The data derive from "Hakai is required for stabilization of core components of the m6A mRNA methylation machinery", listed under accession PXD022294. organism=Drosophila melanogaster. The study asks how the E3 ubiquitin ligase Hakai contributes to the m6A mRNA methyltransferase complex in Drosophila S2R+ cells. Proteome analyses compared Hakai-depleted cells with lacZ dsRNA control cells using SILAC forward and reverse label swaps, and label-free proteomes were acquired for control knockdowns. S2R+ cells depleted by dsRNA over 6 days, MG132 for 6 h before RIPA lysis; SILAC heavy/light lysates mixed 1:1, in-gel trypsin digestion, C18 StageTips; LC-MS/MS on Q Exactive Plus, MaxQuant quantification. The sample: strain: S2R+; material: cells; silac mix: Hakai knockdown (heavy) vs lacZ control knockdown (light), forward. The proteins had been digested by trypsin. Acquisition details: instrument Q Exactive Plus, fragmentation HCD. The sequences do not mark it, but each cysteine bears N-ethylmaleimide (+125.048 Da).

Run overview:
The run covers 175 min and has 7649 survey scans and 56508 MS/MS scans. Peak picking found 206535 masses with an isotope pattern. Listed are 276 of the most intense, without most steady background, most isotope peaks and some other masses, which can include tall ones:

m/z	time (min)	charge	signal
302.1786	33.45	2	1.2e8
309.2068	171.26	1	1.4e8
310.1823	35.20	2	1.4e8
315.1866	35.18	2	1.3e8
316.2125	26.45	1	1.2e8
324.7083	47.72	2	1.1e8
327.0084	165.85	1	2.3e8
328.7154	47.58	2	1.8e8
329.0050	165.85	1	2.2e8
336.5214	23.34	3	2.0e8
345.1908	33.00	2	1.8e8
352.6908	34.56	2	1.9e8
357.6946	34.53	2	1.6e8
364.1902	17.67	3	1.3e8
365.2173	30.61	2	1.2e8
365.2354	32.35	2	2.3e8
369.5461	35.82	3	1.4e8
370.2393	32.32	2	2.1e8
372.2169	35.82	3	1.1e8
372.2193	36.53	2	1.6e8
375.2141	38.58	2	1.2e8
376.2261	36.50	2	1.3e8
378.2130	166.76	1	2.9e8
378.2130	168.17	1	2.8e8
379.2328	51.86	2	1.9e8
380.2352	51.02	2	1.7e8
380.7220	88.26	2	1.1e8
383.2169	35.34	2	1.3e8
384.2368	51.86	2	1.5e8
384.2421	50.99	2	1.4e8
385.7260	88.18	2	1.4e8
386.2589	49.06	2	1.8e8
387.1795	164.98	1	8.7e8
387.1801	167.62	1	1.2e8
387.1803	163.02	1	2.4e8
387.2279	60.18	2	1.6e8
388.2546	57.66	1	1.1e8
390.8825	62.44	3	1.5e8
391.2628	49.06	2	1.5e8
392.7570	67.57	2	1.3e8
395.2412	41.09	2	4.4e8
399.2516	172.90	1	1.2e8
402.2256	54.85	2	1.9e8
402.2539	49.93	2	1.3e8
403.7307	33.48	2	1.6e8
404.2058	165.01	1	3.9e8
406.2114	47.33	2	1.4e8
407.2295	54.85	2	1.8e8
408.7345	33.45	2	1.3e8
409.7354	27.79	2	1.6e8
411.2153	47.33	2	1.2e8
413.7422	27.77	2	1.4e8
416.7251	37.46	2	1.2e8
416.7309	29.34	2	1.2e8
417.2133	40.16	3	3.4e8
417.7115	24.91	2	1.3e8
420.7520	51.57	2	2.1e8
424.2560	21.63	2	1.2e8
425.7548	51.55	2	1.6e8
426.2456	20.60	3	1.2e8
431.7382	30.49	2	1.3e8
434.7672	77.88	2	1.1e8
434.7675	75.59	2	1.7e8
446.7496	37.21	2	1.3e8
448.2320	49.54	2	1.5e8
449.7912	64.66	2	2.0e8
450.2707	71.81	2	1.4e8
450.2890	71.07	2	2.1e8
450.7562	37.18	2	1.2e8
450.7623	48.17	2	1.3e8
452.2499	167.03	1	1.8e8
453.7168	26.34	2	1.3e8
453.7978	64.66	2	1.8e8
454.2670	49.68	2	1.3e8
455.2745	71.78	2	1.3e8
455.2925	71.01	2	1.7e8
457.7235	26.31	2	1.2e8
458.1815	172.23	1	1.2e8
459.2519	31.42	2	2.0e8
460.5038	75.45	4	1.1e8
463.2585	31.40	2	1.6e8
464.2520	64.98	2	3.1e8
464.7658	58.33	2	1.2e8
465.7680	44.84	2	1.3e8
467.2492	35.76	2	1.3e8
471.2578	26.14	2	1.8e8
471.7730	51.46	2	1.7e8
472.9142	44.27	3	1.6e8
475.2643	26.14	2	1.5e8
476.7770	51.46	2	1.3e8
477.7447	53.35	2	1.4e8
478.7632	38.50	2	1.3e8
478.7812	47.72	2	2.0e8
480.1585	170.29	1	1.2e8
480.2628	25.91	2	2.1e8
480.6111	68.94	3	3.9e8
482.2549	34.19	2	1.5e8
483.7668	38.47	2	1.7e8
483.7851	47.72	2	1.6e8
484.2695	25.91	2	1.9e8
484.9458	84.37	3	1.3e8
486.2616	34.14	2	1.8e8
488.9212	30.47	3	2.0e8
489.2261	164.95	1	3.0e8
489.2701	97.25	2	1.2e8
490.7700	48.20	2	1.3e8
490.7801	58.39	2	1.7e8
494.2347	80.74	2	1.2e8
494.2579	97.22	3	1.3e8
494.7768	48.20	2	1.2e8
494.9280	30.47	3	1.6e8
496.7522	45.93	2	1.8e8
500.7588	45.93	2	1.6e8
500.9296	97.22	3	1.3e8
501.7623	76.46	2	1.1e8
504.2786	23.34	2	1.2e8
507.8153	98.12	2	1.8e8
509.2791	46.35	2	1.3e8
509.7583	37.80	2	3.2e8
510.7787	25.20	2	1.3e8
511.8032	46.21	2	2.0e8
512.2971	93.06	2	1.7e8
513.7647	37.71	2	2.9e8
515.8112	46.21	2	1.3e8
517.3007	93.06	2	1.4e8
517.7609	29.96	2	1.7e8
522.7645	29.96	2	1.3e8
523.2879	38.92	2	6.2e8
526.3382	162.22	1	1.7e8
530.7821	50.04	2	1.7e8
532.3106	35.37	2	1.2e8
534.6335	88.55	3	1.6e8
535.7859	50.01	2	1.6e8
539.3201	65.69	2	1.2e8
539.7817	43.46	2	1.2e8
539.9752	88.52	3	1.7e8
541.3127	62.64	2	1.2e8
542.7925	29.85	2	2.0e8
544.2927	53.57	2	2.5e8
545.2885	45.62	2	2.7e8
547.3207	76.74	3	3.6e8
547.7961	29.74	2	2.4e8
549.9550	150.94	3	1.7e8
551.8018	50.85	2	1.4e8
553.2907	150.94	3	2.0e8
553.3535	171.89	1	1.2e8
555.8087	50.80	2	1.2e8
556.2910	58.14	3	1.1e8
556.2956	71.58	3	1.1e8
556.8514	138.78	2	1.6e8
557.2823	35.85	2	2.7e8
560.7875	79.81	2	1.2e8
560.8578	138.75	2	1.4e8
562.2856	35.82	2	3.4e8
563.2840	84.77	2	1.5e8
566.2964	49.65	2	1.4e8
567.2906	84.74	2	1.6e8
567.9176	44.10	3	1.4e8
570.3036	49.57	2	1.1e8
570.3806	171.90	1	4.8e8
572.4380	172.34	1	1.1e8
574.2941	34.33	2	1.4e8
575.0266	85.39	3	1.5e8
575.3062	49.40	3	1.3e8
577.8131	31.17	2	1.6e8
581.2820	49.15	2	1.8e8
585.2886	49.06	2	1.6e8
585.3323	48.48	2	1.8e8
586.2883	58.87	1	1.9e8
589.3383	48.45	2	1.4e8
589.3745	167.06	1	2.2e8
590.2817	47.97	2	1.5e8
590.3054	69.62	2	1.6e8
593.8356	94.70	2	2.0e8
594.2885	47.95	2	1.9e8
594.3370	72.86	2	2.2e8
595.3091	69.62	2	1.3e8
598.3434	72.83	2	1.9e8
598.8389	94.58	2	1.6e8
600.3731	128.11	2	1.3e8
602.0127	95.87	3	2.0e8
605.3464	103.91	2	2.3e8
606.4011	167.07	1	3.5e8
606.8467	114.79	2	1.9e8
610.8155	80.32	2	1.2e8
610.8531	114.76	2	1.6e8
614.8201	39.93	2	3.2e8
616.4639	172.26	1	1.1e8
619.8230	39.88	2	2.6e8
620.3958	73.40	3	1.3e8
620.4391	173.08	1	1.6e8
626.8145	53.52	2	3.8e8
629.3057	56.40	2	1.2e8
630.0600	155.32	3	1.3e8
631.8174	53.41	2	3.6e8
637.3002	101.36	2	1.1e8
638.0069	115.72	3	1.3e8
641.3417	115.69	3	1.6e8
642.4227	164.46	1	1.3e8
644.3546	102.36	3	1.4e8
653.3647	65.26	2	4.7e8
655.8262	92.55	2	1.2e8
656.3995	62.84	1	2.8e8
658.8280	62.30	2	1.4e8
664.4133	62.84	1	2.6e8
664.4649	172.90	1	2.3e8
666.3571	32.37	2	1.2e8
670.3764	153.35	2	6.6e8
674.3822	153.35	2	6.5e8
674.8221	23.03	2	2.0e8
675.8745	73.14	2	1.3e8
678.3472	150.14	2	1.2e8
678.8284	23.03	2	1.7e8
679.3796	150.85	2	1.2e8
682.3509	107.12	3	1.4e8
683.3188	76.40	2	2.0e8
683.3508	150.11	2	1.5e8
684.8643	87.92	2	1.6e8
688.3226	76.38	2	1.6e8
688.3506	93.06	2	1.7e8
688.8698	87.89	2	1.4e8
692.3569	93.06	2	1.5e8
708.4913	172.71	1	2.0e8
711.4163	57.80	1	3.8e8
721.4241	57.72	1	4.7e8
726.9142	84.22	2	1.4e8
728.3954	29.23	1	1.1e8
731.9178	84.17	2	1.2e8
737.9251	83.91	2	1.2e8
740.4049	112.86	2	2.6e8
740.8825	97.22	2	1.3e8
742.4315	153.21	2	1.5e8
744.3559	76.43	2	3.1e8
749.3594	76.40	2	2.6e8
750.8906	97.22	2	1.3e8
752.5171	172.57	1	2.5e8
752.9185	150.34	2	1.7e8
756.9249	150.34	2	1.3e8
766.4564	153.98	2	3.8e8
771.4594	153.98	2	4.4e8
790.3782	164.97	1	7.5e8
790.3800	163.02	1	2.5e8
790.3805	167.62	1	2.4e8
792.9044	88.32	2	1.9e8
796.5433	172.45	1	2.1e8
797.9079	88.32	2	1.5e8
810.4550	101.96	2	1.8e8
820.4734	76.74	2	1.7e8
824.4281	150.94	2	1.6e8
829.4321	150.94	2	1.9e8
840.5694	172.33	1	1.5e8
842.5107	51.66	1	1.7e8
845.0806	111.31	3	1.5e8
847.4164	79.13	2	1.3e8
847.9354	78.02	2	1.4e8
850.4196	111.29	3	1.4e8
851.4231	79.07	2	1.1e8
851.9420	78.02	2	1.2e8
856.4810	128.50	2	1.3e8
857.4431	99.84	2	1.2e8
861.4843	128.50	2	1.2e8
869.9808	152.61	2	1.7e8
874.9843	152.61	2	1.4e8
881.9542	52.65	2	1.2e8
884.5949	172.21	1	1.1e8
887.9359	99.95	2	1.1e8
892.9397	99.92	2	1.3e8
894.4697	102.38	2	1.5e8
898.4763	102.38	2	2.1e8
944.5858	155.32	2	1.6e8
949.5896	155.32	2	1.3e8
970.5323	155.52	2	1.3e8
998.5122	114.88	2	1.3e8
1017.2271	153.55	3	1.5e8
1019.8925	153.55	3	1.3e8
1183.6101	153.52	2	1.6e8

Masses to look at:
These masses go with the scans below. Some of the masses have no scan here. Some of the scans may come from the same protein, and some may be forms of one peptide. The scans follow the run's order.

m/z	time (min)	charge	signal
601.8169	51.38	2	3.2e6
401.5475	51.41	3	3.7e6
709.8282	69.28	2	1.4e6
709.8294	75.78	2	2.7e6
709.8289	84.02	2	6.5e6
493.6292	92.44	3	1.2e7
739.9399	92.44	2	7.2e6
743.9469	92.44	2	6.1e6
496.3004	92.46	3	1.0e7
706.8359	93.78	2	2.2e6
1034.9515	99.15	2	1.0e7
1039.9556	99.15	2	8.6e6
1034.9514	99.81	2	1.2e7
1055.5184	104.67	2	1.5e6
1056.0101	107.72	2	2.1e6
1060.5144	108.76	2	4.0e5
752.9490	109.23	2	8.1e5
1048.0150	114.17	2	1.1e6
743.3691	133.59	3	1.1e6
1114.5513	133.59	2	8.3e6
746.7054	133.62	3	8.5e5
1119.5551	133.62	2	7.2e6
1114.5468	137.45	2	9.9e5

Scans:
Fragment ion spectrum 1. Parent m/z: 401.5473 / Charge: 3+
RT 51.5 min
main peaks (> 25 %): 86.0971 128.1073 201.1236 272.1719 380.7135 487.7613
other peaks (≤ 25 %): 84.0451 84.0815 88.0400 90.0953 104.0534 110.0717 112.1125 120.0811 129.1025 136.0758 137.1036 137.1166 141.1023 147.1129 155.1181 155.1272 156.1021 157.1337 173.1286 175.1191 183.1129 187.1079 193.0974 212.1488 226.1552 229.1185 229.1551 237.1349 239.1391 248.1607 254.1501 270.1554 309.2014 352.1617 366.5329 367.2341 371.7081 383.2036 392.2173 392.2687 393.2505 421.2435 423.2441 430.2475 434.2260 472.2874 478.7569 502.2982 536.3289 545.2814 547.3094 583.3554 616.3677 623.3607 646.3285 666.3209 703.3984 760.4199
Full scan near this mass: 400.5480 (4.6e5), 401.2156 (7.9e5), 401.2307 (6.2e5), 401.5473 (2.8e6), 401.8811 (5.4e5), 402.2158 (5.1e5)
Peak labels:
y1 +K[+8.0142]: 155.1272
y2 +G: 212.1488
y3 +P: 309.2014
y4 +N: 423.2441
y5 +I: 536.3289
y6 +S: 623.3607
y7 +H: 760.4199
y7++: 380.7135
y8++ +V: 430.2475
y9++ +D: 487.7613
b2 +DI: 229.1185
y1-H2O: 137.1166
y7-H2O++: 371.7081
y8-H2O++: 421.2435
y9-H2O++: 478.7569
a1: 88.0400
a2: 201.1236
int. VH: 237.1349
int. DVH: 352.1617
Imm-L/I: 86.0971
Imm-H: 110.0717
Candidates, best first:
- DIDVHSINPGK[+8.0142]	99%
Protein: Phosphotransferase (Hex-A, Q9W330)

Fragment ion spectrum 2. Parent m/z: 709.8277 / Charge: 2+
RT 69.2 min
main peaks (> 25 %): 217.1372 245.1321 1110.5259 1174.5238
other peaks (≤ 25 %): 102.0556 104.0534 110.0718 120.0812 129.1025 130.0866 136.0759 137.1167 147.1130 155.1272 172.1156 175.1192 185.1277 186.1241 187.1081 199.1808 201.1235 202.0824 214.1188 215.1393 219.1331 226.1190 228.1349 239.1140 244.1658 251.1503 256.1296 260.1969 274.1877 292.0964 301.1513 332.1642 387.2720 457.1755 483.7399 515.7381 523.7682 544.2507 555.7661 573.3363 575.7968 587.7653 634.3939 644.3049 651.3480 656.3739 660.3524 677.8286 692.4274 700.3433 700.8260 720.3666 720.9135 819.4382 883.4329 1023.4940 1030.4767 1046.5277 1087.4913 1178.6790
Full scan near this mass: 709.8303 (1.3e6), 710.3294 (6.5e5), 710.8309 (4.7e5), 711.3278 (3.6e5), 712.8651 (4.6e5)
Peak labels:
y1 +R: 175.1192
y2 +V: 274.1877
y3 +L: 387.2720
y5 +GE: 573.3363
y6 +M[+15.9949]: 720.3666
y7 +Y: 883.4329
y8 +M[+15.9949]: 1030.4767
y8++: 515.7381
y9 +G: 1087.4913
y9++: 544.2507
y10 +S: 1174.5238
y10++: 587.7653
y11++ +I: 644.3049
b2 +MI: 245.1321
b3 +S: 332.1642
y6-CH4SO: 656.3739
y7-CH4SO: 819.4382
y8-CH4SO++: 483.7399
y9-CH4SO: 1023.4940
y10-CH4SO: 1110.5259
y10-CH4SO++: 555.7661
a2: 217.1372
parent-CH4SO++: 677.8286
parent-H2O++: 700.8260
int. IS: 201.1235
int. SGM[+15.9949]: 292.0964
Imm-E: 102.0556
Imm-M: 104.0534
Imm-Y: 136.0759
Candidates, best first:
- MISGM[+15.9949]YM[+15.9949]GELVR	99%
Protein: Phosphotransferase (Hex-A, Q9W330)

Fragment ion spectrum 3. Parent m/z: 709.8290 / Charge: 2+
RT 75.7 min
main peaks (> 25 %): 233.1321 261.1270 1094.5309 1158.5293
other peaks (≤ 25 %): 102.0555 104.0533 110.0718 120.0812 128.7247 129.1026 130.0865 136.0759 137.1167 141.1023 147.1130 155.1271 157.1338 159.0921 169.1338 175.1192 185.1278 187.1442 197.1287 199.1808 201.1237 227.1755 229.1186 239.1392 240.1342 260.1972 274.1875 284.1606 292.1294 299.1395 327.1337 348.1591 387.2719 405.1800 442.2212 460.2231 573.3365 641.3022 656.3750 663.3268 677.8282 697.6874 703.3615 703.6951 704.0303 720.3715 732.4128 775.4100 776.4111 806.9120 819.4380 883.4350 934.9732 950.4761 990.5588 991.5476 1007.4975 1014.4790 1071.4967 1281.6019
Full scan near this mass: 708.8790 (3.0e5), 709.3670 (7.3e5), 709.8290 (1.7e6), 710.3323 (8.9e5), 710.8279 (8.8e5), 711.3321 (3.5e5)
Same precursor as scan 2, but 7 min later. A modification may sit on another residue here, which would move the fragments between the two sites. Shared peaks include that scan's y1, y2, y3, y5, y6 and y7.
Peak labels:
y1 +R: 175.1192
y2 +V: 274.1875
y3 +L: 387.2719
y5 +GE: 573.3365
y6 +M[+15.9949]: 720.3715
y7 +Y: 883.4350
y7++: 442.2212
y8 +M: 1014.4790
y9 +G: 1071.4967
y10 +S: 1158.5293
b2 +M[+15.9949]I: 261.1270
b3 +S: 348.1591
b4 +G: 405.1800
y6-CH4SO: 656.3750
y7-CH4SO: 819.4380
y8-CH4SO: 950.4761
y9-CH4SO: 1007.4975
y10-CH4SO: 1094.5309
b2-CH4SO: 197.1287
b3-CH4SO: 284.1606
a2: 233.1321
parent-CH4SO++: 677.8282
int. IS: 201.1237
Imm-E: 102.0555
Imm-M: 104.0533
Imm-Y: 136.0759
Candidates, best first:
- M[+15.9949]ISGMYM[+15.9949]GELVR	99%
Protein: Phosphotransferase (Hex-A, Q9W330)

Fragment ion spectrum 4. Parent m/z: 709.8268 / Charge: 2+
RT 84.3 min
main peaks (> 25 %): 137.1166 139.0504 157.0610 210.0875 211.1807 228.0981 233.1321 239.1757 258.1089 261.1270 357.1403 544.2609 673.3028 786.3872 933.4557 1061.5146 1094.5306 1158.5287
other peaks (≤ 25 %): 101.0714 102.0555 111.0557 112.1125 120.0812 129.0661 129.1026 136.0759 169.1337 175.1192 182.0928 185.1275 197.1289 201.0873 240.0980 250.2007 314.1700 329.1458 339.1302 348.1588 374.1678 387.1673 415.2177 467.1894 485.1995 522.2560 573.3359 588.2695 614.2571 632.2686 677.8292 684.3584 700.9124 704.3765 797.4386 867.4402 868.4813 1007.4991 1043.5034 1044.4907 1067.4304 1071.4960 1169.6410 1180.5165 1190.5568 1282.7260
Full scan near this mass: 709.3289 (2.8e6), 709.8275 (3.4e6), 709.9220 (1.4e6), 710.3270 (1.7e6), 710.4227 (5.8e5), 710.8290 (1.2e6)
Same precursor as scan 3, but 9 min later. A modification may sit on another residue here, which would move the fragments between the two sites. Shared peaks include scan 3's b2, b3, y1, y5, y9 and y10.
Peak labels:
y1 +R: 175.1192
y5: 573.3359
y6 +M: 704.3765
y7 +Y: 867.4402
y9 +GM[+15.9949]: 1071.4960
y10 +S: 1158.5287
b2 +M[+15.9949]I: 261.1270
b3 +S: 348.1588
y9-CH4SO: 1007.4991
y10-CH4SO: 1094.5306
b2-CH4SO: 197.1289
b4-H2O: 387.1673
a2: 233.1321
parent-CH4SO++: 677.8292
Imm-E: 102.0555
Imm-Y: 136.0759
Candidates, best first:
- M[+15.9949]ISGM[+15.9949]YMGELVR	99%
Protein: Phosphotransferase (Hex-A, Q9W330)

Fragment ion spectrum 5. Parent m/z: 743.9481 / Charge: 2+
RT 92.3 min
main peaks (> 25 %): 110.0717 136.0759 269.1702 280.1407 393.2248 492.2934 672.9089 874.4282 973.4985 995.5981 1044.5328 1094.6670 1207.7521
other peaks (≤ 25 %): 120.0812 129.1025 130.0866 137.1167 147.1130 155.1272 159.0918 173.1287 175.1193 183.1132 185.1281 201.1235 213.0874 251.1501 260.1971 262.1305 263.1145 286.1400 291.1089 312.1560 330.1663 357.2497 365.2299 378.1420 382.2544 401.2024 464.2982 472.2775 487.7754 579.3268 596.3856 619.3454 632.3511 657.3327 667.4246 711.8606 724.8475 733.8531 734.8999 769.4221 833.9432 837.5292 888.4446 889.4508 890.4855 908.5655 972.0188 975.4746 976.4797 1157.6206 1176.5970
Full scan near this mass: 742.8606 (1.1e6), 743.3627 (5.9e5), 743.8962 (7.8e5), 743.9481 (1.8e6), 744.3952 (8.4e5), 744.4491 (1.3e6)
Peak labels:
y1 +K[+8.0142]: 155.1272
y2 +N: 269.1702
y3 +I: 382.2544
y5 +TL: 596.3856
y6 +A: 667.4246
y8 +GI: 837.5292
y9 +A: 908.5655
y10 +S: 995.5981
y11 +V: 1094.6670
y12 +L: 1207.7521
y13++ +H: 672.9089
b3 +AAH: 280.1407
b4 +L: 393.2248
b5 +V: 492.2934
b6 +S: 579.3268
y1-H2O: 137.1167
y3-NH3: 365.2299
b3-H2O: 262.1305
b7-H2O: 632.3511
b11-H2O++: 487.7754
a5: 464.2982
int. IA: 185.1281
int. HL: 251.1501
Imm-H: 110.0717
Candidates, best first:
- AAHLVSAGIATLINK[+8.0142]	99%
Protein: Phosphotransferase (Hex-A, Q9W330)

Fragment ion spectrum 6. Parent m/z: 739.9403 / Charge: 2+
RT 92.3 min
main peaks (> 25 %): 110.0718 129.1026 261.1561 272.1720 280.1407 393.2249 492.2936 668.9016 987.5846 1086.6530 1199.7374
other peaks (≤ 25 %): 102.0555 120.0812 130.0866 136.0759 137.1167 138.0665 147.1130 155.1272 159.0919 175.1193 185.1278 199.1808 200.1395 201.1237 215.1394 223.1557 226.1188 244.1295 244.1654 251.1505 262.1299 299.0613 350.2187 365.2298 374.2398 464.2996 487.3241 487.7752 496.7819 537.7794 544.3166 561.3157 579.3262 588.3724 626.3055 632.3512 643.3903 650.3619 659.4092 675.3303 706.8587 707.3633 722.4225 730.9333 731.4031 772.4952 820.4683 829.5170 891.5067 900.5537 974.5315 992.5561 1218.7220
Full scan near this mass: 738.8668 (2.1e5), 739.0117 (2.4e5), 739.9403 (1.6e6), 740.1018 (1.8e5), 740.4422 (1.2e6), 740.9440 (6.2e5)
Against scan 5, this peptide measures about 8.02 Da lighter. The peaks in common include scan 5's b3, b4, b5 and b6. Moved by the same mass: that scan's y1 to 147.1130, y2 to 261.1561, y3 to 374.2398, y5 to 588.3724, y6 to 659.4092.
Peak labels:
y1 +K: 147.1130
y2 +N: 261.1561
y3 +I: 374.2398
y4 +L: 487.3241
y5 +T: 588.3724
y6 +A: 659.4092
y7 +I: 772.4952
y8 +G: 829.5170
y9 +A: 900.5537
y10 +S: 987.5846
y11 +V: 1086.6530
y12 +L: 1199.7374
y13++ +H: 668.9016
b3 +AAH: 280.1407
b4 +L: 393.2249
b5 +V: 492.2936
b6 +S: 579.3262
b7 +A: 650.3619
b9 +GI: 820.4683
b10 +A: 891.5067
b11 +T: 992.5561
b11++: 496.7819
b13 +LI: 1218.7220
y1-H2O: 129.1026
y1-NH3: 130.0866
y2-NH3: 244.1295
b3-H2O: 262.1299
b6-H2O: 561.3157
b7-H2O: 632.3512
b11-H2O++: 487.7752
b12-H2O++: 544.3166
a4: 365.2298
a5: 464.2996
parent-H2O++: 730.9333
int. IA: 185.1278
int. TL: 215.1394
int. HL-CO: 223.1557
int. HL: 251.1505
int. HLV: 350.2187
Imm-H: 110.0718
Candidates, best first:
- AAHLVSAGIATLINK	99%
Protein: Phosphotransferase (Hex-A, Q9W330)

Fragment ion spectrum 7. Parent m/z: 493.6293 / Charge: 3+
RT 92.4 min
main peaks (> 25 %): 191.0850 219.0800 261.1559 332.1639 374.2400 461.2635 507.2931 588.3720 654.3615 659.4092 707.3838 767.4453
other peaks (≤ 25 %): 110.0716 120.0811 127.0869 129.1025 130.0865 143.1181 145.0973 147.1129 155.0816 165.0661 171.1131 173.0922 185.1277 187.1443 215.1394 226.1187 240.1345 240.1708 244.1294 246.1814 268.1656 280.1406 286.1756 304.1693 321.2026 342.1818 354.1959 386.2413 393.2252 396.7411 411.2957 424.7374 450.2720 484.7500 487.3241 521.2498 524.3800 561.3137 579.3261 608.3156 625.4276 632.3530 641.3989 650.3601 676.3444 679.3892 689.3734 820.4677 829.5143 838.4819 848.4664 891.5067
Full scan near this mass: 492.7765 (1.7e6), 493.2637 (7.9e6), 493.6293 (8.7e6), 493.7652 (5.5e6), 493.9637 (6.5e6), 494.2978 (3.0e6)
The same neutral mass as scan 6, in a different charge state and at about the same time. Shared peaks include scan 6's b10, y1, y2, y3, y4, y5, y6 and y8.
Peak labels:
y1 +K: 147.1129
y2 +N: 261.1559
y3 +I: 374.2400
y4 +L: 487.3241
y5 +T: 588.3720
y6 +A: 659.4092
y8 +GI: 829.5143
b3 +AAH: 280.1406
b4 +L: 393.2252
b6 +VS: 579.3261
b7 +A: 650.3601
b8 +G: 707.3838
b8++: 354.1959
b9 +I: 820.4677
b10 +A: 891.5067
y1-H2O: 129.1025
y1-NH3: 130.0865
y2-NH3: 244.1294
y5-NH3++: 286.1756
y6-H2O: 641.3989
y6-H2O++: 321.2026
b6-H2O: 561.3137
b7-H2O: 632.3530
b8-H2O: 689.3734
a8: 679.3892
Imm-H: 110.0716
Candidates, best first:
- AAHLVSAGIATLINK	99%
Protein: Phosphotransferase (Hex-A, Q9W330)
Likely also present: M[+15.9949]AIFGGFVK (2+), giving b2 219.0800, y2 246.1814, b3 332.1639, y4 450.2720, y5 507.2931, y6 654.3615, y7 767.4453, y8 838.4819

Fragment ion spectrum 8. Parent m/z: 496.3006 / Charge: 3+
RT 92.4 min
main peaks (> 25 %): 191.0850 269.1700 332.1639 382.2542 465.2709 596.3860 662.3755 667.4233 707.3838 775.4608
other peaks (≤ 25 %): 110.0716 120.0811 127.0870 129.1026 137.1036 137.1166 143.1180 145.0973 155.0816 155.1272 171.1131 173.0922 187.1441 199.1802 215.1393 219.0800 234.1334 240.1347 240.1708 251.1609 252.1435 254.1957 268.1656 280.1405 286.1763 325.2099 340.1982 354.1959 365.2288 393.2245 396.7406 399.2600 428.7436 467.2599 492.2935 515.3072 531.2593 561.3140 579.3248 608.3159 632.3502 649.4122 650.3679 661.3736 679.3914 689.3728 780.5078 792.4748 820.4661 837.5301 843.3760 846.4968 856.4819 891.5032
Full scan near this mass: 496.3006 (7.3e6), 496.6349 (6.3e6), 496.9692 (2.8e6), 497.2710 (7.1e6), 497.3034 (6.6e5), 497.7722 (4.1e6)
The same neutral mass as scan 5, in a different charge state and at about the same time. The peaks in common include that scan's b5, b6, y1, y2, y3, y5, y6 and y8.
Peak labels:
y1 +K[+8.0142]: 155.1272
y2 +N: 269.1700
y3 +I: 382.2542
y5 +TL: 596.3860
y6 +A: 667.4233
y7 +I: 780.5078
y8 +G: 837.5301
b3 +AAH: 280.1405
b4 +L: 393.2245
b5 +V: 492.2935
b6 +S: 579.3248
b7 +A: 650.3679
b8 +G: 707.3838
b8++: 354.1959
b9 +I: 820.4661
b10 +A: 891.5032
y1-H2O: 137.1166
y2-H2O: 251.1609
y3-NH3: 365.2288
y6-H2O: 649.4122
y6-H2O++: 325.2099
b6-H2O: 561.3140
b7-H2O: 632.3502
b8-H2O: 689.3728
a3: 252.1435
a8: 679.3914
a9: 792.4748
int. GI-CO: 143.1180
int. AT-CO: 145.0973
int. AT-H2O: 155.0816
int. GI: 171.1131
int. AT: 173.0922
int. TL-CO: 187.1441
int. TL: 215.1393
int. IAT-H2O: 268.1656
int. IAT: 286.1763
int. IATL: 399.2600
Imm-H: 110.0716
Candidates, best first:
- AAHLVSAGIATLINK[+8.0142]	99%
Protein: Phosphotransferase (Hex-A, Q9W330)

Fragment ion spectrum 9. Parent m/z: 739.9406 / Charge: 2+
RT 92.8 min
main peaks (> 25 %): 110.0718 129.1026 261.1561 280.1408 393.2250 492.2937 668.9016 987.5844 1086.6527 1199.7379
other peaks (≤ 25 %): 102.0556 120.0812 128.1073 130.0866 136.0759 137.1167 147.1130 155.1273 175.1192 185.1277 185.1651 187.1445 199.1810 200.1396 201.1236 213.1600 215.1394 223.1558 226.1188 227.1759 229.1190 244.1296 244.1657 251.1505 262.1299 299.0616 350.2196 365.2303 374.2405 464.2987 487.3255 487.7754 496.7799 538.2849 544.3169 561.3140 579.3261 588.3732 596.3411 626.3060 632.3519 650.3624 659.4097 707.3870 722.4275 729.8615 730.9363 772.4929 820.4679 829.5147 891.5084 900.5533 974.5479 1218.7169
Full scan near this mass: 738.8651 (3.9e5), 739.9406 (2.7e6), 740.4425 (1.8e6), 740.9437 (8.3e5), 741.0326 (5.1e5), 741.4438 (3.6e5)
Same neutral mass as scan 7, at another charge and at about the same time. The peaks in common include that scan's b10, y1, y2, y3, y4, y5, y6 and y8.
Peak labels:
y1 +K: 147.1130
y2 +N: 261.1561
y3 +I: 374.2405
y4 +L: 487.3255
y5 +T: 588.3732
y6 +A: 659.4097
y7 +I: 772.4929
y8 +G: 829.5147
y9 +A: 900.5533
y10 +S: 987.5844
y11 +V: 1086.6527
y12 +L: 1199.7379
y13++ +H: 668.9016
b3 +AAH: 280.1408
b4 +L: 393.2250
b5 +V: 492.2937
b6 +S: 579.3261
b7 +A: 650.3624
b8 +G: 707.3870
b9 +I: 820.4679
b10 +A: 891.5084
b11++ +T: 496.7799
b13 +LI: 1218.7169
y1-H2O: 129.1026
y1-NH3: 130.0866
y2-NH3: 244.1296
b3-H2O: 262.1299
b6-H2O: 561.3140
b7-H2O: 632.3519
b11-H2O: 974.5479
b11-H2O++: 487.7754
b12-H2O++: 544.3169
a4: 365.2303
a5: 464.2987
parent-H2O++: 730.9363
int. IA: 185.1277
int. LV-CO: 185.1651
int. TL-CO: 187.1445
int. LI-CO: 199.1810
int. LV: 213.1600
int. TL: 215.1394
int. HL-CO: 223.1558
int. LI: 227.1759
int. HL: 251.1505
int. HLV: 350.2196
Imm-H: 110.0718
Candidates, best first:
- AAHLVSAGIATLINK	99%
Protein: Phosphotransferase (Hex-A, Q9W330)

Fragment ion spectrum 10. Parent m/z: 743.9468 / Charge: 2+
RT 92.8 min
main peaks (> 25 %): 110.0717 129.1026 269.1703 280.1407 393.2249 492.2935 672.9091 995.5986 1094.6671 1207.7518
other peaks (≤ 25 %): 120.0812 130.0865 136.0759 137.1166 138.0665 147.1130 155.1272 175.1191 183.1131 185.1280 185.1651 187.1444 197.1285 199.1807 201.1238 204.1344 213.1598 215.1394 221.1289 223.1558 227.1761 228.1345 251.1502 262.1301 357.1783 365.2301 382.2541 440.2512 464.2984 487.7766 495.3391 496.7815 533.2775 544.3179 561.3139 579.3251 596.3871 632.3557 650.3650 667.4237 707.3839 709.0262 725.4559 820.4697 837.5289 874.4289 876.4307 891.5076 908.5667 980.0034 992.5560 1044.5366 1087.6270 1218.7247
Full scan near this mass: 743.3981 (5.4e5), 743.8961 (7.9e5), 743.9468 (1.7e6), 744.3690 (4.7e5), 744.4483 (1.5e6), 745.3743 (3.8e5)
The same neutral mass as scan 8, at another charge and at about the same time. The peaks in common include that scan's b9, b10, y1, y2, y3, y5, y6 and y8.
Peak labels:
y1 +K[+8.0142]: 155.1272
y2 +N: 269.1703
y3 +I: 382.2541
y4 +L: 495.3391
y5 +T: 596.3871
y6 +A: 667.4237
y8 +GI: 837.5289
y9 +A: 908.5667
y10 +S: 995.5986
y11 +V: 1094.6671
y12 +L: 1207.7518
y13++ +H: 672.9091
b3 +AAH: 280.1407
b4 +L: 393.2249
b5 +V: 492.2935
b6 +S: 579.3251
b7 +A: 650.3650
b8 +G: 707.3839
b9 +I: 820.4697
b10 +A: 891.5076
b11 +T: 992.5560
b11++: 496.7815
b13 +LI: 1218.7247
y1-H2O: 137.1166
y3-NH3: 365.2301
b3-H2O: 262.1301
b6-H2O: 561.3139
b7-H2O: 632.3557
b11-H2O++: 487.7766
b12-H2O: 1087.6270
b12-H2O++: 544.3179
a5: 464.2984
int. IA: 185.1280
int. LV-CO: 185.1651
int. TL-CO: 187.1444
int. TL-H2O: 197.1285
int. LI-CO: 199.1807
int. LV: 213.1598
int. TL: 215.1394
int. HL-CO: 223.1558
int. LI: 227.1761
int. IN: 228.1345
int. HL: 251.1502
Imm-H: 110.0717
Candidates, best first:
- AAHLVSAGIATLINK[+8.0142]	99%
Protein: Phosphotransferase (Hex-A, Q9W330)

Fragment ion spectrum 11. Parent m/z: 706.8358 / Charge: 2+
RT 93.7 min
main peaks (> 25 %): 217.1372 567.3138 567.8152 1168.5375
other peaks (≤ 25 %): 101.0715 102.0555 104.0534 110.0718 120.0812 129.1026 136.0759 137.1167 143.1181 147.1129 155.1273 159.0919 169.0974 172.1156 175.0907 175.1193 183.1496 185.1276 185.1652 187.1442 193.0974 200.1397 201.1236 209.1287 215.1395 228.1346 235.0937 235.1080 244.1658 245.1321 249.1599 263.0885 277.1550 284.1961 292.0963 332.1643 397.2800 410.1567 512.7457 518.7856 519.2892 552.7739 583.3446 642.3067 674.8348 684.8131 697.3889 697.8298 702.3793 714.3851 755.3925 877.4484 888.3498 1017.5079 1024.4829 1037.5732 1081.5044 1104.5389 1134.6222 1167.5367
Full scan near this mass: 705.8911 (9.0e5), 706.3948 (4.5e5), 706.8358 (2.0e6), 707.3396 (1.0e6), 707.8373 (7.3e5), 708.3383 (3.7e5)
Relative to scan 2, the neutral mass is about 5.98 Da lighter. The peaks in common include scan 2's b2 and b3. Shifted by that mass, divided by the ion's charge: scan 2's y6 to 714.3851, y7 to 877.4484, y8 to 1024.4829, y8++ to 512.7457, y9 to 1081.5044.
Peak labels:
y1 +R[+10.0083]: 185.1276
y2 +V: 284.1961
y3 +L: 397.2800
y5 +GE: 583.3446
y6 +M: 714.3851
y7 +Y: 877.4484
y8 +M[+15.9949]: 1024.4829
y8++: 512.7457
y9 +G: 1081.5044
y10 +S: 1168.5375
b2 +MI: 245.1321
b3 +S: 332.1643
y9-CH4SO: 1017.5079
y10-CH4SO: 1104.5389
a2: 217.1372
parent-CH4SO++: 674.8348
parent-H2O++: 697.8298
int. IS: 201.1236
int. SGM[+15.9949]: 292.0963
Imm-E: 102.0555
Imm-M: 104.0534
Imm-Y: 136.0759
Candidates, best first:
- MISGM[+15.9949]YMGELVR[+10.0083]	99%
Protein: Phosphotransferase (Hex-A, Q9W330)

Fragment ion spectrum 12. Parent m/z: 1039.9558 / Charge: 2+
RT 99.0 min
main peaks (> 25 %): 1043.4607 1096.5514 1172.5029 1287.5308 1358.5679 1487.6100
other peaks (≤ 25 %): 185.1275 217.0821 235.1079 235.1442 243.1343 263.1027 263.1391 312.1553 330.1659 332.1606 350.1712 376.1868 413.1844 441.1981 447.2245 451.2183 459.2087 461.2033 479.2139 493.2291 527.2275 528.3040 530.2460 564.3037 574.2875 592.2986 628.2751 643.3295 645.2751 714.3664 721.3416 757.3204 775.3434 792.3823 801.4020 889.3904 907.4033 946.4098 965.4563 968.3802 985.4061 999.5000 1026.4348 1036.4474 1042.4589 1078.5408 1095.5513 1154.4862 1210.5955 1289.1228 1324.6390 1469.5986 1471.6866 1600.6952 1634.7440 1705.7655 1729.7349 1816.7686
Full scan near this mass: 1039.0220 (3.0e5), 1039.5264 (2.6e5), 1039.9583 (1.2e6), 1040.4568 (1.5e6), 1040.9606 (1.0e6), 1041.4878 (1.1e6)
Peak labels:
y1 +R[+10.0083]: 185.1275
y2 +C: 413.1844
y3 +N: 527.2275
y4 +T: 628.2751
y5 +F: 775.3434
y6 +N: 889.3904
y7 +G: 946.4098
y8 +P: 1043.4607
y9 +E: 1172.5029
y10 +D: 1287.5308
y11 +A: 1358.5679
y12 +E: 1487.6100
y13 +I: 1600.6952
y14 +E: 1729.7349
y15 +S: 1816.7686
b2 +YV: 263.1391
b3 +S: 350.1712
b4 +E: 479.2139
b5 +I: 592.2986
b6 +E: 721.3416
b7 +A: 792.3823
b8 +D: 907.4033
b9 +E: 1036.4474
y8-NH3: 1026.4348
y9-H2O: 1154.4862
y12-H2O: 1469.5986
b3-H2O: 332.1606
b4-H2O: 461.2033
b5-H2O: 574.2875
a2: 235.1442
a4: 451.2183
a5: 564.3037
int. SE: 217.0821
int. EI: 243.1343
int. SEI-H2O: 312.1553
int. SEI: 330.1659
int. SEIE: 459.2087
Candidates, best first:
- YVSEIEADEPGNFTNCR[+10.0083]	99%
Protein: Phosphotransferase (Hex-A, Q9W330)

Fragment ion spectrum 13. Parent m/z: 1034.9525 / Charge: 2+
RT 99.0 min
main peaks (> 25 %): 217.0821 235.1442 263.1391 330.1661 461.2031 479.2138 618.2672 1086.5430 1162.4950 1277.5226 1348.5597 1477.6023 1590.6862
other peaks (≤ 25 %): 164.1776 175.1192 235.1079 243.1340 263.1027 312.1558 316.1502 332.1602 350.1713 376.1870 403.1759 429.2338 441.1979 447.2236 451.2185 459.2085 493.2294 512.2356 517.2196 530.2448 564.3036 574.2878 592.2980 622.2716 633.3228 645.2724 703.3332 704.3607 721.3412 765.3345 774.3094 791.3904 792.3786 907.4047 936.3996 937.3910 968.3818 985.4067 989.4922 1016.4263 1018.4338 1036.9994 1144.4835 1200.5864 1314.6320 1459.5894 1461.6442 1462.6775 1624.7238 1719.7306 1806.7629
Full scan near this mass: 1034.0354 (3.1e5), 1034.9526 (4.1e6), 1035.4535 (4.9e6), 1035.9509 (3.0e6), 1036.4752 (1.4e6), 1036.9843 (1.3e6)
Relative to scan 12, this peptide measures about 10.01 Da lighter. Shared peaks include that scan's b2, b3, b4, b5, b6, b7 and b8. Moved by the same mass: that scan's y1 to 175.1192, y2 to 403.1759, y3 to 517.2196, y4 to 618.2672, y5 to 765.3345.
Peak labels:
y1 +R: 175.1192
y2 +C: 403.1759
y3 +N: 517.2196
y4 +T: 618.2672
y5 +F: 765.3345
y7 +GN: 936.3996
y9 +EP: 1162.4950
y10 +D: 1277.5226
y11 +A: 1348.5597
y12 +E: 1477.6023
y13 +I: 1590.6862
y14 +E: 1719.7306
y15 +S: 1806.7629
b2 +YV: 263.1391
b3 +S: 350.1713
b4 +E: 479.2138
b5 +I: 592.2980
b6 +E: 721.3412
b7 +A: 792.3786
b8 +D: 907.4047
y8-NH3: 1016.4263
y9-H2O: 1144.4835
y12-H2O: 1459.5894
b3-H2O: 332.1602
b4-H2O: 461.2031
b5-H2O: 574.2878
b6-H2O: 703.3332
b9-H2O: 1018.4338
a2: 235.1442
a4: 451.2185
a5: 564.3036
int. SE: 217.0821
int. EI: 243.1340
int. SEI-H2O: 312.1558
int. VSE: 316.1502
int. SEI: 330.1661
int. VSEI: 429.2338
int. SEIE: 459.2085
Candidates, best first:
- YVSEIEADEPGNFTNCR	99%
Protein: Phosphotransferase (Hex-A, Q9W330)

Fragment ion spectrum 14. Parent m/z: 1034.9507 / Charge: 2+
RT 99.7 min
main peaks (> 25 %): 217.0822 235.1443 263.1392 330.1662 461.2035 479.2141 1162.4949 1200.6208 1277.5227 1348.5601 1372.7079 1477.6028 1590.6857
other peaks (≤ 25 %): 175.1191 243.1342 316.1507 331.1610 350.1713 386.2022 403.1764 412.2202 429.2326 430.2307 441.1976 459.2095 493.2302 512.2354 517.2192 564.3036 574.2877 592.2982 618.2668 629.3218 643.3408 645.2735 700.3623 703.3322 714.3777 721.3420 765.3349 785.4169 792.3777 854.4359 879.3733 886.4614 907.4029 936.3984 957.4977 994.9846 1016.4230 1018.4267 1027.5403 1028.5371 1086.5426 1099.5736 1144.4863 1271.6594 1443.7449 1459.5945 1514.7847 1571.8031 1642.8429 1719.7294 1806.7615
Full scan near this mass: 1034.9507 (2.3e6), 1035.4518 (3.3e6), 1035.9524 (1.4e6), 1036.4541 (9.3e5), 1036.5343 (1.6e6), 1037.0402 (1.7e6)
Same precursor as scan 13. Shared peaks include that scan's y7, y9, y10, y11, y12, y13, y14 and y15.
Peak labels:
y1 +R: 175.1191
y2 +C: 403.1764
y3 +N: 517.2192
y4 +T: 618.2668
y5 +F: 765.3349
y6 +N: 879.3733
y7 +G: 936.3984
y9 +EP: 1162.4949
y10 +D: 1277.5227
y11 +A: 1348.5601
y12 +E: 1477.6028
y13 +I: 1590.6857
y14 +E: 1719.7294
y15 +S: 1806.7615
b2 +YV: 263.1392
b3 +S: 350.1713
b4 +E: 479.2141
b5 +I: 592.2982
b6 +E: 721.3420
b7 +A: 792.3777
b8 +D: 907.4029
y8-NH3: 1016.4230
y9-H2O: 1144.4863
y12-H2O: 1459.5945
b4-H2O: 461.2035
b5-H2O: 574.2877
b6-H2O: 703.3322
a2: 235.1443
a5: 564.3036
int. SE: 217.0822
int. EI: 243.1342
int. VSE: 316.1507
int. SEI: 330.1662
int. VSEI: 429.2326
int. SEIE: 459.2095
Candidates, best first:
- YVSEIEADEPGNFTNCR	99%
Protein: Phosphotransferase (Hex-A, Q9W330)

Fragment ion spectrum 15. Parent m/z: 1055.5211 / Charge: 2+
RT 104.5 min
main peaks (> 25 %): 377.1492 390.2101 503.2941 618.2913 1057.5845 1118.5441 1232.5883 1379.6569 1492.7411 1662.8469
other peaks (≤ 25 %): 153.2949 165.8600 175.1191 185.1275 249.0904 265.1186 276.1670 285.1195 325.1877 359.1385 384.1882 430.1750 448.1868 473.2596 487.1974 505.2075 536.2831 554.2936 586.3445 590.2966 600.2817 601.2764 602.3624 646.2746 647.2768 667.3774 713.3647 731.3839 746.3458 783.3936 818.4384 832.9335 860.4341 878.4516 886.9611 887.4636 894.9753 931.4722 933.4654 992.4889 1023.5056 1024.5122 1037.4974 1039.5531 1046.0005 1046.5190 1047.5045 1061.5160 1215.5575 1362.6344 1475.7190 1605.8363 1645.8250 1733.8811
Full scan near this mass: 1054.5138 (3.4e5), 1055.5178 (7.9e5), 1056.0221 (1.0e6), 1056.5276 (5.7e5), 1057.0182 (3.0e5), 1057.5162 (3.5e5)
Peak labels:
y1 +R: 175.1191
y2 +T: 276.1670
y3 +N: 390.2101
y4 +L: 503.2941
y5 +V: 602.3624
y7 +SE: 818.4384
y8 +D: 933.4654
y9 +Q: 1061.5160
y10 +G: 1118.5441
y11 +N: 1232.5883
y12 +F: 1379.6569
y13 +L: 1492.7411
y14 +I: 1605.8363
y15 +G: 1662.8469
y16 +A: 1733.8811
y17++ +Q: 931.4722
b2 +M[+15.9949]T: 249.0904
b3 +Q: 377.1492
b4 +A: 448.1868
b5 +G: 505.2075
b6 +I: 618.2913
b7 +L: 731.3839
b8 +F: 878.4516
b9 +N: 992.4889
y11-NH3: 1215.5575
y12-NH3: 1362.6344
y13-NH3: 1475.7190
y15-NH3: 1645.8250
b3-H2O: 359.1385
b4-CH4SO: 384.1882
b4-H2O: 430.1750
b5-H2O: 487.1974
b6-CH4SO: 554.2936
b6-H2O: 600.2817
b7-CH4SO: 667.3774
b7-H2O: 713.3647
b8-H2O: 860.4341
a6: 590.2966
parent-H2O++: 1046.5190
Candidates, best first:
- M[+15.9949]TQAGILFNGQDSEVLNTR	99%
Protein: Phosphotransferase (Hex-A, Q9W330)

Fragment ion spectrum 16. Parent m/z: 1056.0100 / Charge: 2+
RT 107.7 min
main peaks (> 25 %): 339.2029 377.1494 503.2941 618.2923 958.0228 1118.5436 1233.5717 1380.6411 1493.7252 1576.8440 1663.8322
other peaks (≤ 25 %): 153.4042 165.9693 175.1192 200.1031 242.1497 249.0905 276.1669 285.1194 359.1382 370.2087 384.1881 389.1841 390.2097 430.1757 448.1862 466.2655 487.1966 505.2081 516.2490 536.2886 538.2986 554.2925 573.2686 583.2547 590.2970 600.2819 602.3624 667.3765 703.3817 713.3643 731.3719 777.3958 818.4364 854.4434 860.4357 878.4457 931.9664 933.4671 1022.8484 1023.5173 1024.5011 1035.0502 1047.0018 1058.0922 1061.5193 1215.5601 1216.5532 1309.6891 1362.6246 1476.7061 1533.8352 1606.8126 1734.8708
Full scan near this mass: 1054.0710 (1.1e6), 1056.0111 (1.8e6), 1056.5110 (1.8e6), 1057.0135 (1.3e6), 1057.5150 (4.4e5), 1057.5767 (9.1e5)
Against scan 15, this peptide measures about 0.98 Da heavier. Recurring here: scan 15's y2, y3, y4, y5, y7, y8, y9 and y10. Shifted by that mass: scan 15's y11 to 1233.5717, y12 to 1380.6411, y13 to 1493.7252, y14 to 1606.8126, y15 to 1663.8322.
Peak labels:
y1 +R: 175.1192
y2 +T: 276.1669
y3 +N: 390.2097
y4 +L: 503.2941
y5 +V: 602.3624
y7 +SE: 818.4364
y8 +D: 933.4671
y9 +Q: 1061.5193
y10 +G: 1118.5436
y11 +N[+0.9840]: 1233.5717
y12 +F: 1380.6411
y13 +L: 1493.7252
y14 +I: 1606.8126
y15 +G: 1663.8322
y16 +A: 1734.8708
y17++ +Q: 931.9664
b2 +M[+15.9949]T: 249.0905
b3 +Q: 377.1494
b4 +A: 448.1862
b5 +G: 505.2081
b6 +I: 618.2923
b7 +L: 731.3719
b8 +F: 878.4457
y11-H2O: 1215.5601
y11-NH3: 1216.5532
y13-NH3: 1476.7061
b3-H2O: 359.1382
b4-CH4SO: 384.1881
b4-H2O: 430.1757
b5-H2O: 487.1966
b6-CH4SO: 554.2925
b6-H2O: 600.2819
b7-CH4SO: 667.3765
b7-H2O: 713.3643
b8-H2O: 860.4357
a6: 590.2970
a7: 703.3817
parent-H2O++: 1047.0018
int. QA: 200.1031
int. AGI: 242.1497
int. QAGI: 370.2087
Candidates, best first:
- M[+15.9949]TQAGILFN[+0.9840]GQDSEVLNTR	99%
Protein: Phosphotransferase (Hex-A, Q9W330)

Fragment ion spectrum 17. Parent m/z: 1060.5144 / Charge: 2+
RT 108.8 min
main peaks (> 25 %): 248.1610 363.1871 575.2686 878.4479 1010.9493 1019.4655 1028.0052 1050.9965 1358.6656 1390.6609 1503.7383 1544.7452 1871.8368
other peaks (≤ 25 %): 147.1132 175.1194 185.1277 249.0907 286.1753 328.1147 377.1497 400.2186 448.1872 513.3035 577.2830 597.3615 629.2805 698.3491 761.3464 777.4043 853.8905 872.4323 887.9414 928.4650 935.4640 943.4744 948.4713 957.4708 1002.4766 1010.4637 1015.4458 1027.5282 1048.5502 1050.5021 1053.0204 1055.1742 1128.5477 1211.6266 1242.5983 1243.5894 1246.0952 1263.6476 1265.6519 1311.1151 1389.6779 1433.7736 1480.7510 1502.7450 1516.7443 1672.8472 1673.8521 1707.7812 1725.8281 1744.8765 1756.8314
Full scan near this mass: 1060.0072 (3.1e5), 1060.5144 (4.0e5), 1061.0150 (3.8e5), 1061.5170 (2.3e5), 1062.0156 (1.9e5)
Against scan 15, this peptide measures about 9.99 Da heavier. The peaks in common include that scan's b2, b3, b4 and b8. Moved by the same mass: scan 15's y10 to 1128.5477, y11 to 1242.5983, y13 to 1502.7450, y15 to 1672.8472.
Peak labels:
y1 +R[+10.0083]: 185.1277
y2 +T: 286.1753
y3 +N: 400.2186
y4 +L: 513.3035
y8: 943.4744
y10 +GQ: 1128.5477
y11 +N: 1242.5983
y12 +F: 1389.6779
y13 +L: 1502.7450
y15 +GI: 1672.8472
b2 +M[+15.9949]T: 249.0907
b3 +Q: 377.1497
b4 +A: 448.1872
b8: 878.4479
y13 isotope: 1503.7383
y15 isotope: 1673.8521
Candidates, best first:
- M[+15.9949]TQAGILFNGQDSEVLNTR[+10.0083]	90%
Protein: Phosphotransferase (Hex-A, Q9W330)

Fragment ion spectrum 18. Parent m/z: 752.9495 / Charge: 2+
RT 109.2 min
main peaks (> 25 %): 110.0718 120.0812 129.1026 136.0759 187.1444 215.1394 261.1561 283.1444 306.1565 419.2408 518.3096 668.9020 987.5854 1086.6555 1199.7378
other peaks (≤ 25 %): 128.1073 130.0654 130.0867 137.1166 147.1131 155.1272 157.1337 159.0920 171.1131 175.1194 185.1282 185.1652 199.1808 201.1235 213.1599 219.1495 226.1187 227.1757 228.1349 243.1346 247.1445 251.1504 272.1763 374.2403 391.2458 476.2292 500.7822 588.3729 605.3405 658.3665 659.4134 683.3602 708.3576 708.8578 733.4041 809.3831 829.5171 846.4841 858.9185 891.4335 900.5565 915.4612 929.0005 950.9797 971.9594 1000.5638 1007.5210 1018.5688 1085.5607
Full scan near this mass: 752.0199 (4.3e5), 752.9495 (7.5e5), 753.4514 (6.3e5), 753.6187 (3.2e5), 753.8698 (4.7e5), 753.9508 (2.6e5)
Relative to scan 9, the neutral mass is about 26.02 Da heavier. The peaks in common include that scan's y5, y6, y8, y9, y10, y11, y12 and y13++. Moved by the same mass: that scan's b3 to 306.1565, b4 to 419.2408, b5 to 518.3096, b6 to 605.3405, b8 to 733.4041.
Peak labels:
y1 +K: 147.1131
y2 +N: 261.1561
y3 +I: 374.2403
y5 +TL: 588.3729
y6 +A: 659.4134
y8 +GI: 829.5171
y9 +A: 900.5565
y10 +S: 987.5854
y11 +V: 1086.6555
y12 +L: 1199.7378
y13++ +H: 668.9020
b3 +[+26.0157]-AAH: 306.1565
b4 +L: 419.2408
b5 +V: 518.3096
b6 +S: 605.3405
b8 +AG: 733.4041
b9 +I: 846.4841
b11 +AT: 1018.5688
y1-H2O: 129.1026
y1-NH3: 130.0867
b7-H2O: 658.3665
b11-H2O: 1000.5638
b11-H2O++: 500.7822
a4: 391.2458
int. IA-CO: 157.1337
int. GI: 171.1131
int. IA: 185.1282
int. LV-CO: 185.1652
int. TL-CO: 187.1444
int. LI-CO: 199.1808
int. LV: 213.1599
int. TL: 215.1394
int. LI: 227.1757
int. IN: 228.1349
int. HL: 251.1504
Imm-H: 110.0718
Candidates, best first:
- [+26.0157]-AAHLVSAGIATLINK	85%
Protein: Phosphotransferase (Hex-A, Q9W330)

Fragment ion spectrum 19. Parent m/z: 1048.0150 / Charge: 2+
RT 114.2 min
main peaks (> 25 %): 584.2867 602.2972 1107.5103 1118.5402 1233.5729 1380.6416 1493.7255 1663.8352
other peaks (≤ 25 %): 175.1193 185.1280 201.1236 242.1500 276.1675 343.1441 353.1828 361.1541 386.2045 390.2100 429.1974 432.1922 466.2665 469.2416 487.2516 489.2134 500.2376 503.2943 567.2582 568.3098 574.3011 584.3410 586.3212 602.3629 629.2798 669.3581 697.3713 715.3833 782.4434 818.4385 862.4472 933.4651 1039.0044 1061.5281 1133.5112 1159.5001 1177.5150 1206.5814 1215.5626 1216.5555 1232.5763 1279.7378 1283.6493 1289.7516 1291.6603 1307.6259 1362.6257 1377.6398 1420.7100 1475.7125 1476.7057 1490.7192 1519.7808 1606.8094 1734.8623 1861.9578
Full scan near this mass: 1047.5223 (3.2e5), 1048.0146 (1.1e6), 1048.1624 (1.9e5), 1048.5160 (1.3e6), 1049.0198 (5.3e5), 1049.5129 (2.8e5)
Relative to scan 16, this peptide measures about 15.99 Da lighter. Shared peaks include that scan's y9, y10, y11, y12, y13, y14, y15 and y16. Moved by the same mass: scan 16's b3 to 361.1541, b4 to 432.1922, b5 to 489.2134, b6 to 602.2972, b7 to 715.3833.
Peak labels:
y1 +R: 175.1193
y2 +T: 276.1675
y3 +N: 390.2100
y4 +L: 503.2943
y5 +V: 602.3629
y7 +SE: 818.4385
y8 +D: 933.4651
y9 +Q: 1061.5281
y10 +G: 1118.5402
y11 +N[+0.9840]: 1233.5729
y12 +F: 1380.6416
y13 +L: 1493.7255
y14 +I: 1606.8094
y15 +G: 1663.8352
y16 +A: 1734.8623
b3 +MTQ: 361.1541
b4 +A: 432.1922
b5 +G: 489.2134
b6 +I: 602.2972
b7 +L: 715.3833
b8 +F: 862.4472
y11-H2O: 1215.5626
y11-NH3: 1216.5555
y12-H2O: 1362.6257
y13-H2O: 1475.7125
y13-NH3: 1476.7057
b3-H2O: 343.1441
b6-H2O: 584.2867
b7-H2O: 697.3713
a6: 574.3011
parent-H2O++: 1039.0044
int. AGI: 242.1500
Candidates, best first:
- MTQAGILFN[+0.9840]GQDSEVLNTR	99%
Protein: Phosphotransferase (Hex-A, Q9W330)

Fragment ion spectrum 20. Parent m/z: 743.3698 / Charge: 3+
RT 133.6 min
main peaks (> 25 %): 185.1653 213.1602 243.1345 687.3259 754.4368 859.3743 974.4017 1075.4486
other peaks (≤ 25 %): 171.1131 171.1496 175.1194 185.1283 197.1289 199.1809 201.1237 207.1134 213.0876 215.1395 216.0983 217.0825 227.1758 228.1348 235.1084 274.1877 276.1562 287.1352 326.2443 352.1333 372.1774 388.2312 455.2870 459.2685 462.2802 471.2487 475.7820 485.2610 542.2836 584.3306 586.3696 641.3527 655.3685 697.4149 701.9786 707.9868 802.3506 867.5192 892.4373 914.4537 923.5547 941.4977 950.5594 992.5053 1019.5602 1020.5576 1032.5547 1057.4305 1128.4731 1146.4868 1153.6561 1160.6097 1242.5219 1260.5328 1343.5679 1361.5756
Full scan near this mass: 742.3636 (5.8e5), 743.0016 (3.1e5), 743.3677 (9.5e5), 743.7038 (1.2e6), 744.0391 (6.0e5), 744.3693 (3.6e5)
Peak labels:
y1 +R: 175.1194
y2 +V: 274.1877
y3 +N: 388.2312
y4 +A: 459.2685
y5 +C: 687.3259
y6 +D: 802.3506
y7 +G: 859.3743
y8 +D: 974.4017
y9 +T: 1075.4486
y10 +A: 1146.4868
y11 +N: 1260.5328
y12 +T: 1361.5756
b2 +LV: 213.1602
b3 +L: 326.2443
b4 +E: 455.2870
b5 +E: 584.3306
b6 +L: 697.4149
b7 +G: 754.4368
b8 +L: 867.5192
b11 +TNA: 1153.6561
y9-H2O: 1057.4305
y10-H2O: 1128.4731
y11-H2O: 1242.5219
y12-H2O: 1343.5679
b9-H2O: 950.5594
a2: 185.1653
int. LG: 171.1131
int. LT-H2O: 197.1289
int. LT: 215.1395
int. TN: 216.0983
int. TD: 217.0825
int. LE: 243.1345
int. TNA: 287.1352
int. LEE: 372.1774
int. VLEE: 471.2487
int. LEEL: 485.2610
Candidates, best first:
- LVLEELGLTNATDGDCANVR	99%
Protein: Phosphotransferase (Hex-A, Q9W330)

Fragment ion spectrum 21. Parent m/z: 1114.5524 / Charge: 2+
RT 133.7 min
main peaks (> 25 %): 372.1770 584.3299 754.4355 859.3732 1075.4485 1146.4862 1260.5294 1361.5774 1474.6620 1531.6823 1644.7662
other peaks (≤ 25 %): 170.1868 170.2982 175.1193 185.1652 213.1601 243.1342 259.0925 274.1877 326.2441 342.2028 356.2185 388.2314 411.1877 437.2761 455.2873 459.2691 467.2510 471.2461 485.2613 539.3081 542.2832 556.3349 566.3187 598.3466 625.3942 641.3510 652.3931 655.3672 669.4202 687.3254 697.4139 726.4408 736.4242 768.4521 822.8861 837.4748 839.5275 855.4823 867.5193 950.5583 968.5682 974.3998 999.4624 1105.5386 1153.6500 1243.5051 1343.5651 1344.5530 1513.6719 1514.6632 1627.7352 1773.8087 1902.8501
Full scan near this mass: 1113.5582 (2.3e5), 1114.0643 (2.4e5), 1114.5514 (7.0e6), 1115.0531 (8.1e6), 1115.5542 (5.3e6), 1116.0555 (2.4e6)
Same neutral mass as scan 20, at another charge and at about the same time. The peaks in common include that scan's y4, y5, y7, y8, y9, y10, y11 and y12.
Peak labels:
y1 +R: 175.1193
y2 +V: 274.1877
y3 +N: 388.2314
y4 +A: 459.2691
y5 +C: 687.3254
y7 +GD: 859.3732
y8 +D: 974.3998
y9 +T: 1075.4485
y10 +A: 1146.4862
y11 +N: 1260.5294
y12 +T: 1361.5774
y13 +L: 1474.6620
y14 +G: 1531.6823
y15 +L: 1644.7662
y15++: 822.8861
y16 +E: 1773.8087
y17 +E: 1902.8501
b2 +LV: 213.1601
b3 +L: 326.2441
b4 +E: 455.2873
b5 +E: 584.3299
b6 +L: 697.4139
b7 +G: 754.4355
b8 +L: 867.5193
b9 +T: 968.5682
b11 +NA: 1153.6500
y11-NH3: 1243.5051
y12-H2O: 1343.5651
y12-NH3: 1344.5530
y14-H2O: 1513.6719
y14-NH3: 1514.6632
y15-NH3: 1627.7352
y18-H2O++: 999.4624
b4-H2O: 437.2761
b5-H2O: 566.3187
b7-H2O: 736.4242
b9-H2O: 950.5583
a2: 185.1652
a5: 556.3349
a6: 669.4202
a7: 726.4408
a8: 839.5275
parent-H2O++: 1105.5386
int. LE: 243.1342
int. EE: 259.0925
int. VLE: 342.2028
int. LEE: 372.1770
int. VLEE: 471.2461
int. LEEL: 485.2613
Candidates, best first:
- LVLEELGLTNATDGDCANVR	99%
Protein: Phosphotransferase (Hex-A, Q9W330)

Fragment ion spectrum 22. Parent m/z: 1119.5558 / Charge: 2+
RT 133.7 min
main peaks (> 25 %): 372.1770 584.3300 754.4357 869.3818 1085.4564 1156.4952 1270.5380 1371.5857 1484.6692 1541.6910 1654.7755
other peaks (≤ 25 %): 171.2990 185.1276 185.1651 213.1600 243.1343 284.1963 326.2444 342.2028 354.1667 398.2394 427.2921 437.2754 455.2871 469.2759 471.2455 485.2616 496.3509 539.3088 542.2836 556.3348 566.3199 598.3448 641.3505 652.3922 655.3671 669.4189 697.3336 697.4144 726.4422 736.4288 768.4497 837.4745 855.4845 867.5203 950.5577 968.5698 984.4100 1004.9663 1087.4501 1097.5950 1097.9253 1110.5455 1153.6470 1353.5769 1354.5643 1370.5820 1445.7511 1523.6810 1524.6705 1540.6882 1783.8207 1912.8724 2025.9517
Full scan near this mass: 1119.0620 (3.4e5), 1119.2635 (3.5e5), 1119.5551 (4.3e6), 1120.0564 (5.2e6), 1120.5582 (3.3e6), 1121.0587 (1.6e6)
Compared with scan 21, the neutral mass is about 10.01 Da heavier. Shared peaks include that scan's b3, b4, b5, b6, b7, b8, b9 and b11. Moved by the same mass: that scan's y1 to 185.1276, y2 to 284.1963, y3 to 398.2394, y4 to 469.2759, y5 to 697.3336.
Peak labels:
y1 +R[+10.0083]: 185.1276
y2 +V: 284.1963
y3 +N: 398.2394
y4 +A: 469.2759
y5 +C: 697.3336
y7 +GD: 869.3818
y8 +D: 984.4100
y9 +T: 1085.4564
y10 +A: 1156.4952
y11 +N: 1270.5380
y12 +T: 1371.5857
y13 +L: 1484.6692
y14 +G: 1541.6910
y15 +L: 1654.7755
y16 +E: 1783.8207
y17 +E: 1912.8724
y18 +L: 2025.9517
b2 +LV: 213.1600
b3 +L: 326.2444
b4 +E: 455.2871
b5 +E: 584.3300
b6 +L: 697.4144
b7 +G: 754.4357
b8 +L: 867.5203
b9 +T: 968.5698
b11 +NA: 1153.6470
y12-H2O: 1353.5769
y12-NH3: 1354.5643
y14-H2O: 1523.6810
y14-NH3: 1524.6705
y18-NH3++: 1004.9663
b4-H2O: 437.2754
b5-H2O: 566.3199
b7-H2O: 736.4288
b9-H2O: 950.5577
a2: 185.1651
a4: 427.2921
a5: 556.3348
a6: 669.4189
a7: 726.4422
parent-H2O++: 1110.5455
int. LE: 243.1343
int. VLE: 342.2028
int. LEE-H2O: 354.1667
int. LEE: 372.1770
int. VLEE: 471.2455
int. LEEL: 485.2616
Candidates, best first:
- LVLEELGLTNATDGDCANVR[+10.0083]	99%
Protein: Phosphotransferase (Hex-A, Q9W330)

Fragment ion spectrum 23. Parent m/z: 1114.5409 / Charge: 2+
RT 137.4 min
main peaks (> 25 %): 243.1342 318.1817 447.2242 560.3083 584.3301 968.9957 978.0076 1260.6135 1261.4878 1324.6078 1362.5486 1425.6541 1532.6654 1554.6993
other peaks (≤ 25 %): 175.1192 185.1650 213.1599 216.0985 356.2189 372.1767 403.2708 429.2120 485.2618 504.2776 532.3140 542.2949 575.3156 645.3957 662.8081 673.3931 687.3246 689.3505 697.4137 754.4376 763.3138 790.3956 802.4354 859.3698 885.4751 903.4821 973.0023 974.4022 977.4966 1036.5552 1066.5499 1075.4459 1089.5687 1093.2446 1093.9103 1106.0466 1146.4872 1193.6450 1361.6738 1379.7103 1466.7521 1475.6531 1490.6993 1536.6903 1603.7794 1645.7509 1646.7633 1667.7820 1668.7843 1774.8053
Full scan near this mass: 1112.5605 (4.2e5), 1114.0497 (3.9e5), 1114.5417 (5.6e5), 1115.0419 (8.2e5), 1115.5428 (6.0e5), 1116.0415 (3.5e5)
The same neutral mass as scan 20, at another charge, but 4 min later. Shared peaks include scan 20's b6, b7, y1, y5, y7, y8, y9 and y10.
Peak labels:
y1 +R: 175.1192
y5: 687.3246
y7 +GD: 859.3698
y8 +D: 974.4022
y9 +T: 1075.4459
y10 +A: 1146.4872
b2 +LV: 213.1599
b5 +LEE: 584.3301
b6 +L: 697.4137
b7 +G: 754.4376
a2: 185.1650
Candidates, best first:
- LVLEELGLTNATDGDCANVR	90%
Protein: Phosphotransferase (Hex-A, Q9W330)

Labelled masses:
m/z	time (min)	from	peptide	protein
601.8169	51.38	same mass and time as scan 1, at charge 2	DIDVHSINPGK[+8.0142]	Hex-A
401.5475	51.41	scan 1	DIDVHSINPGK[+8.0142]	Hex-A
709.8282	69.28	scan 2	MISGM[+15.9949]YM[+15.9949]GELVR	Hex-A
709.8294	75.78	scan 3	M[+15.9949]ISGMYM[+15.9949]GELVR	Hex-A
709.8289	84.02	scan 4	M[+15.9949]ISGM[+15.9949]YMGELVR	Hex-A
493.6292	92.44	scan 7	AAHLVSAGIATLINK	Hex-A
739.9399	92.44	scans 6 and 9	AAHLVSAGIATLINK	Hex-A
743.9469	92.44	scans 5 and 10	AAHLVSAGIATLINK[+8.0142]	Hex-A
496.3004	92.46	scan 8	AAHLVSAGIATLINK[+8.0142]	Hex-A
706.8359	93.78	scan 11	MISGM[+15.9949]YMGELVR[+10.0083]	Hex-A
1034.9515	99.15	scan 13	YVSEIEADEPGNFTNCR	Hex-A
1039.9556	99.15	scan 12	YVSEIEADEPGNFTNCR[+10.0083]	Hex-A
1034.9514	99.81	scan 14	YVSEIEADEPGNFTNCR	Hex-A
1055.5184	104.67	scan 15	M[+15.9949]TQAGILFNGQDSEVLNTR	Hex-A
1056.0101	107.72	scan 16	M[+15.9949]TQAGILFN[+0.9840]GQDSEVLNTR	Hex-A
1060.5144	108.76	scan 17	M[+15.9949]TQAGILFNGQDSEVLNTR[+10.0083]	Hex-A
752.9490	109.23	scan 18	[+26.0157]-AAHLVSAGIATLINK	Hex-A
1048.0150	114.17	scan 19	MTQAGILFN[+0.9840]GQDSEVLNTR	Hex-A
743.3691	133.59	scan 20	LVLEELGLTNATDGDCANVR	Hex-A
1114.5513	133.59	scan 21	LVLEELGLTNATDGDCANVR	Hex-A
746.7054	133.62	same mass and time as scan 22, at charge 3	LVLEELGLTNATDGDCANVR[+10.0083]	Hex-A
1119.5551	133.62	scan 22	LVLEELGLTNATDGDCANVR[+10.0083]	Hex-A
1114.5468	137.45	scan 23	LVLEELGLTNATDGDCANVR	Hex-A

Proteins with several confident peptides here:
- Scans 1, 2, 3, 4, 5, 6, 7, 8, 9, 10, 11, 12, 13, 14, 15, 16, 17, 18, 19, 20, 21, 22 and 23: 6 peptides of Phosphotransferase (Hex-A, Q9W330). These scans cover residues 354-364, 370-381, 387-405, 412-448 and 458-472 of its 541 residues.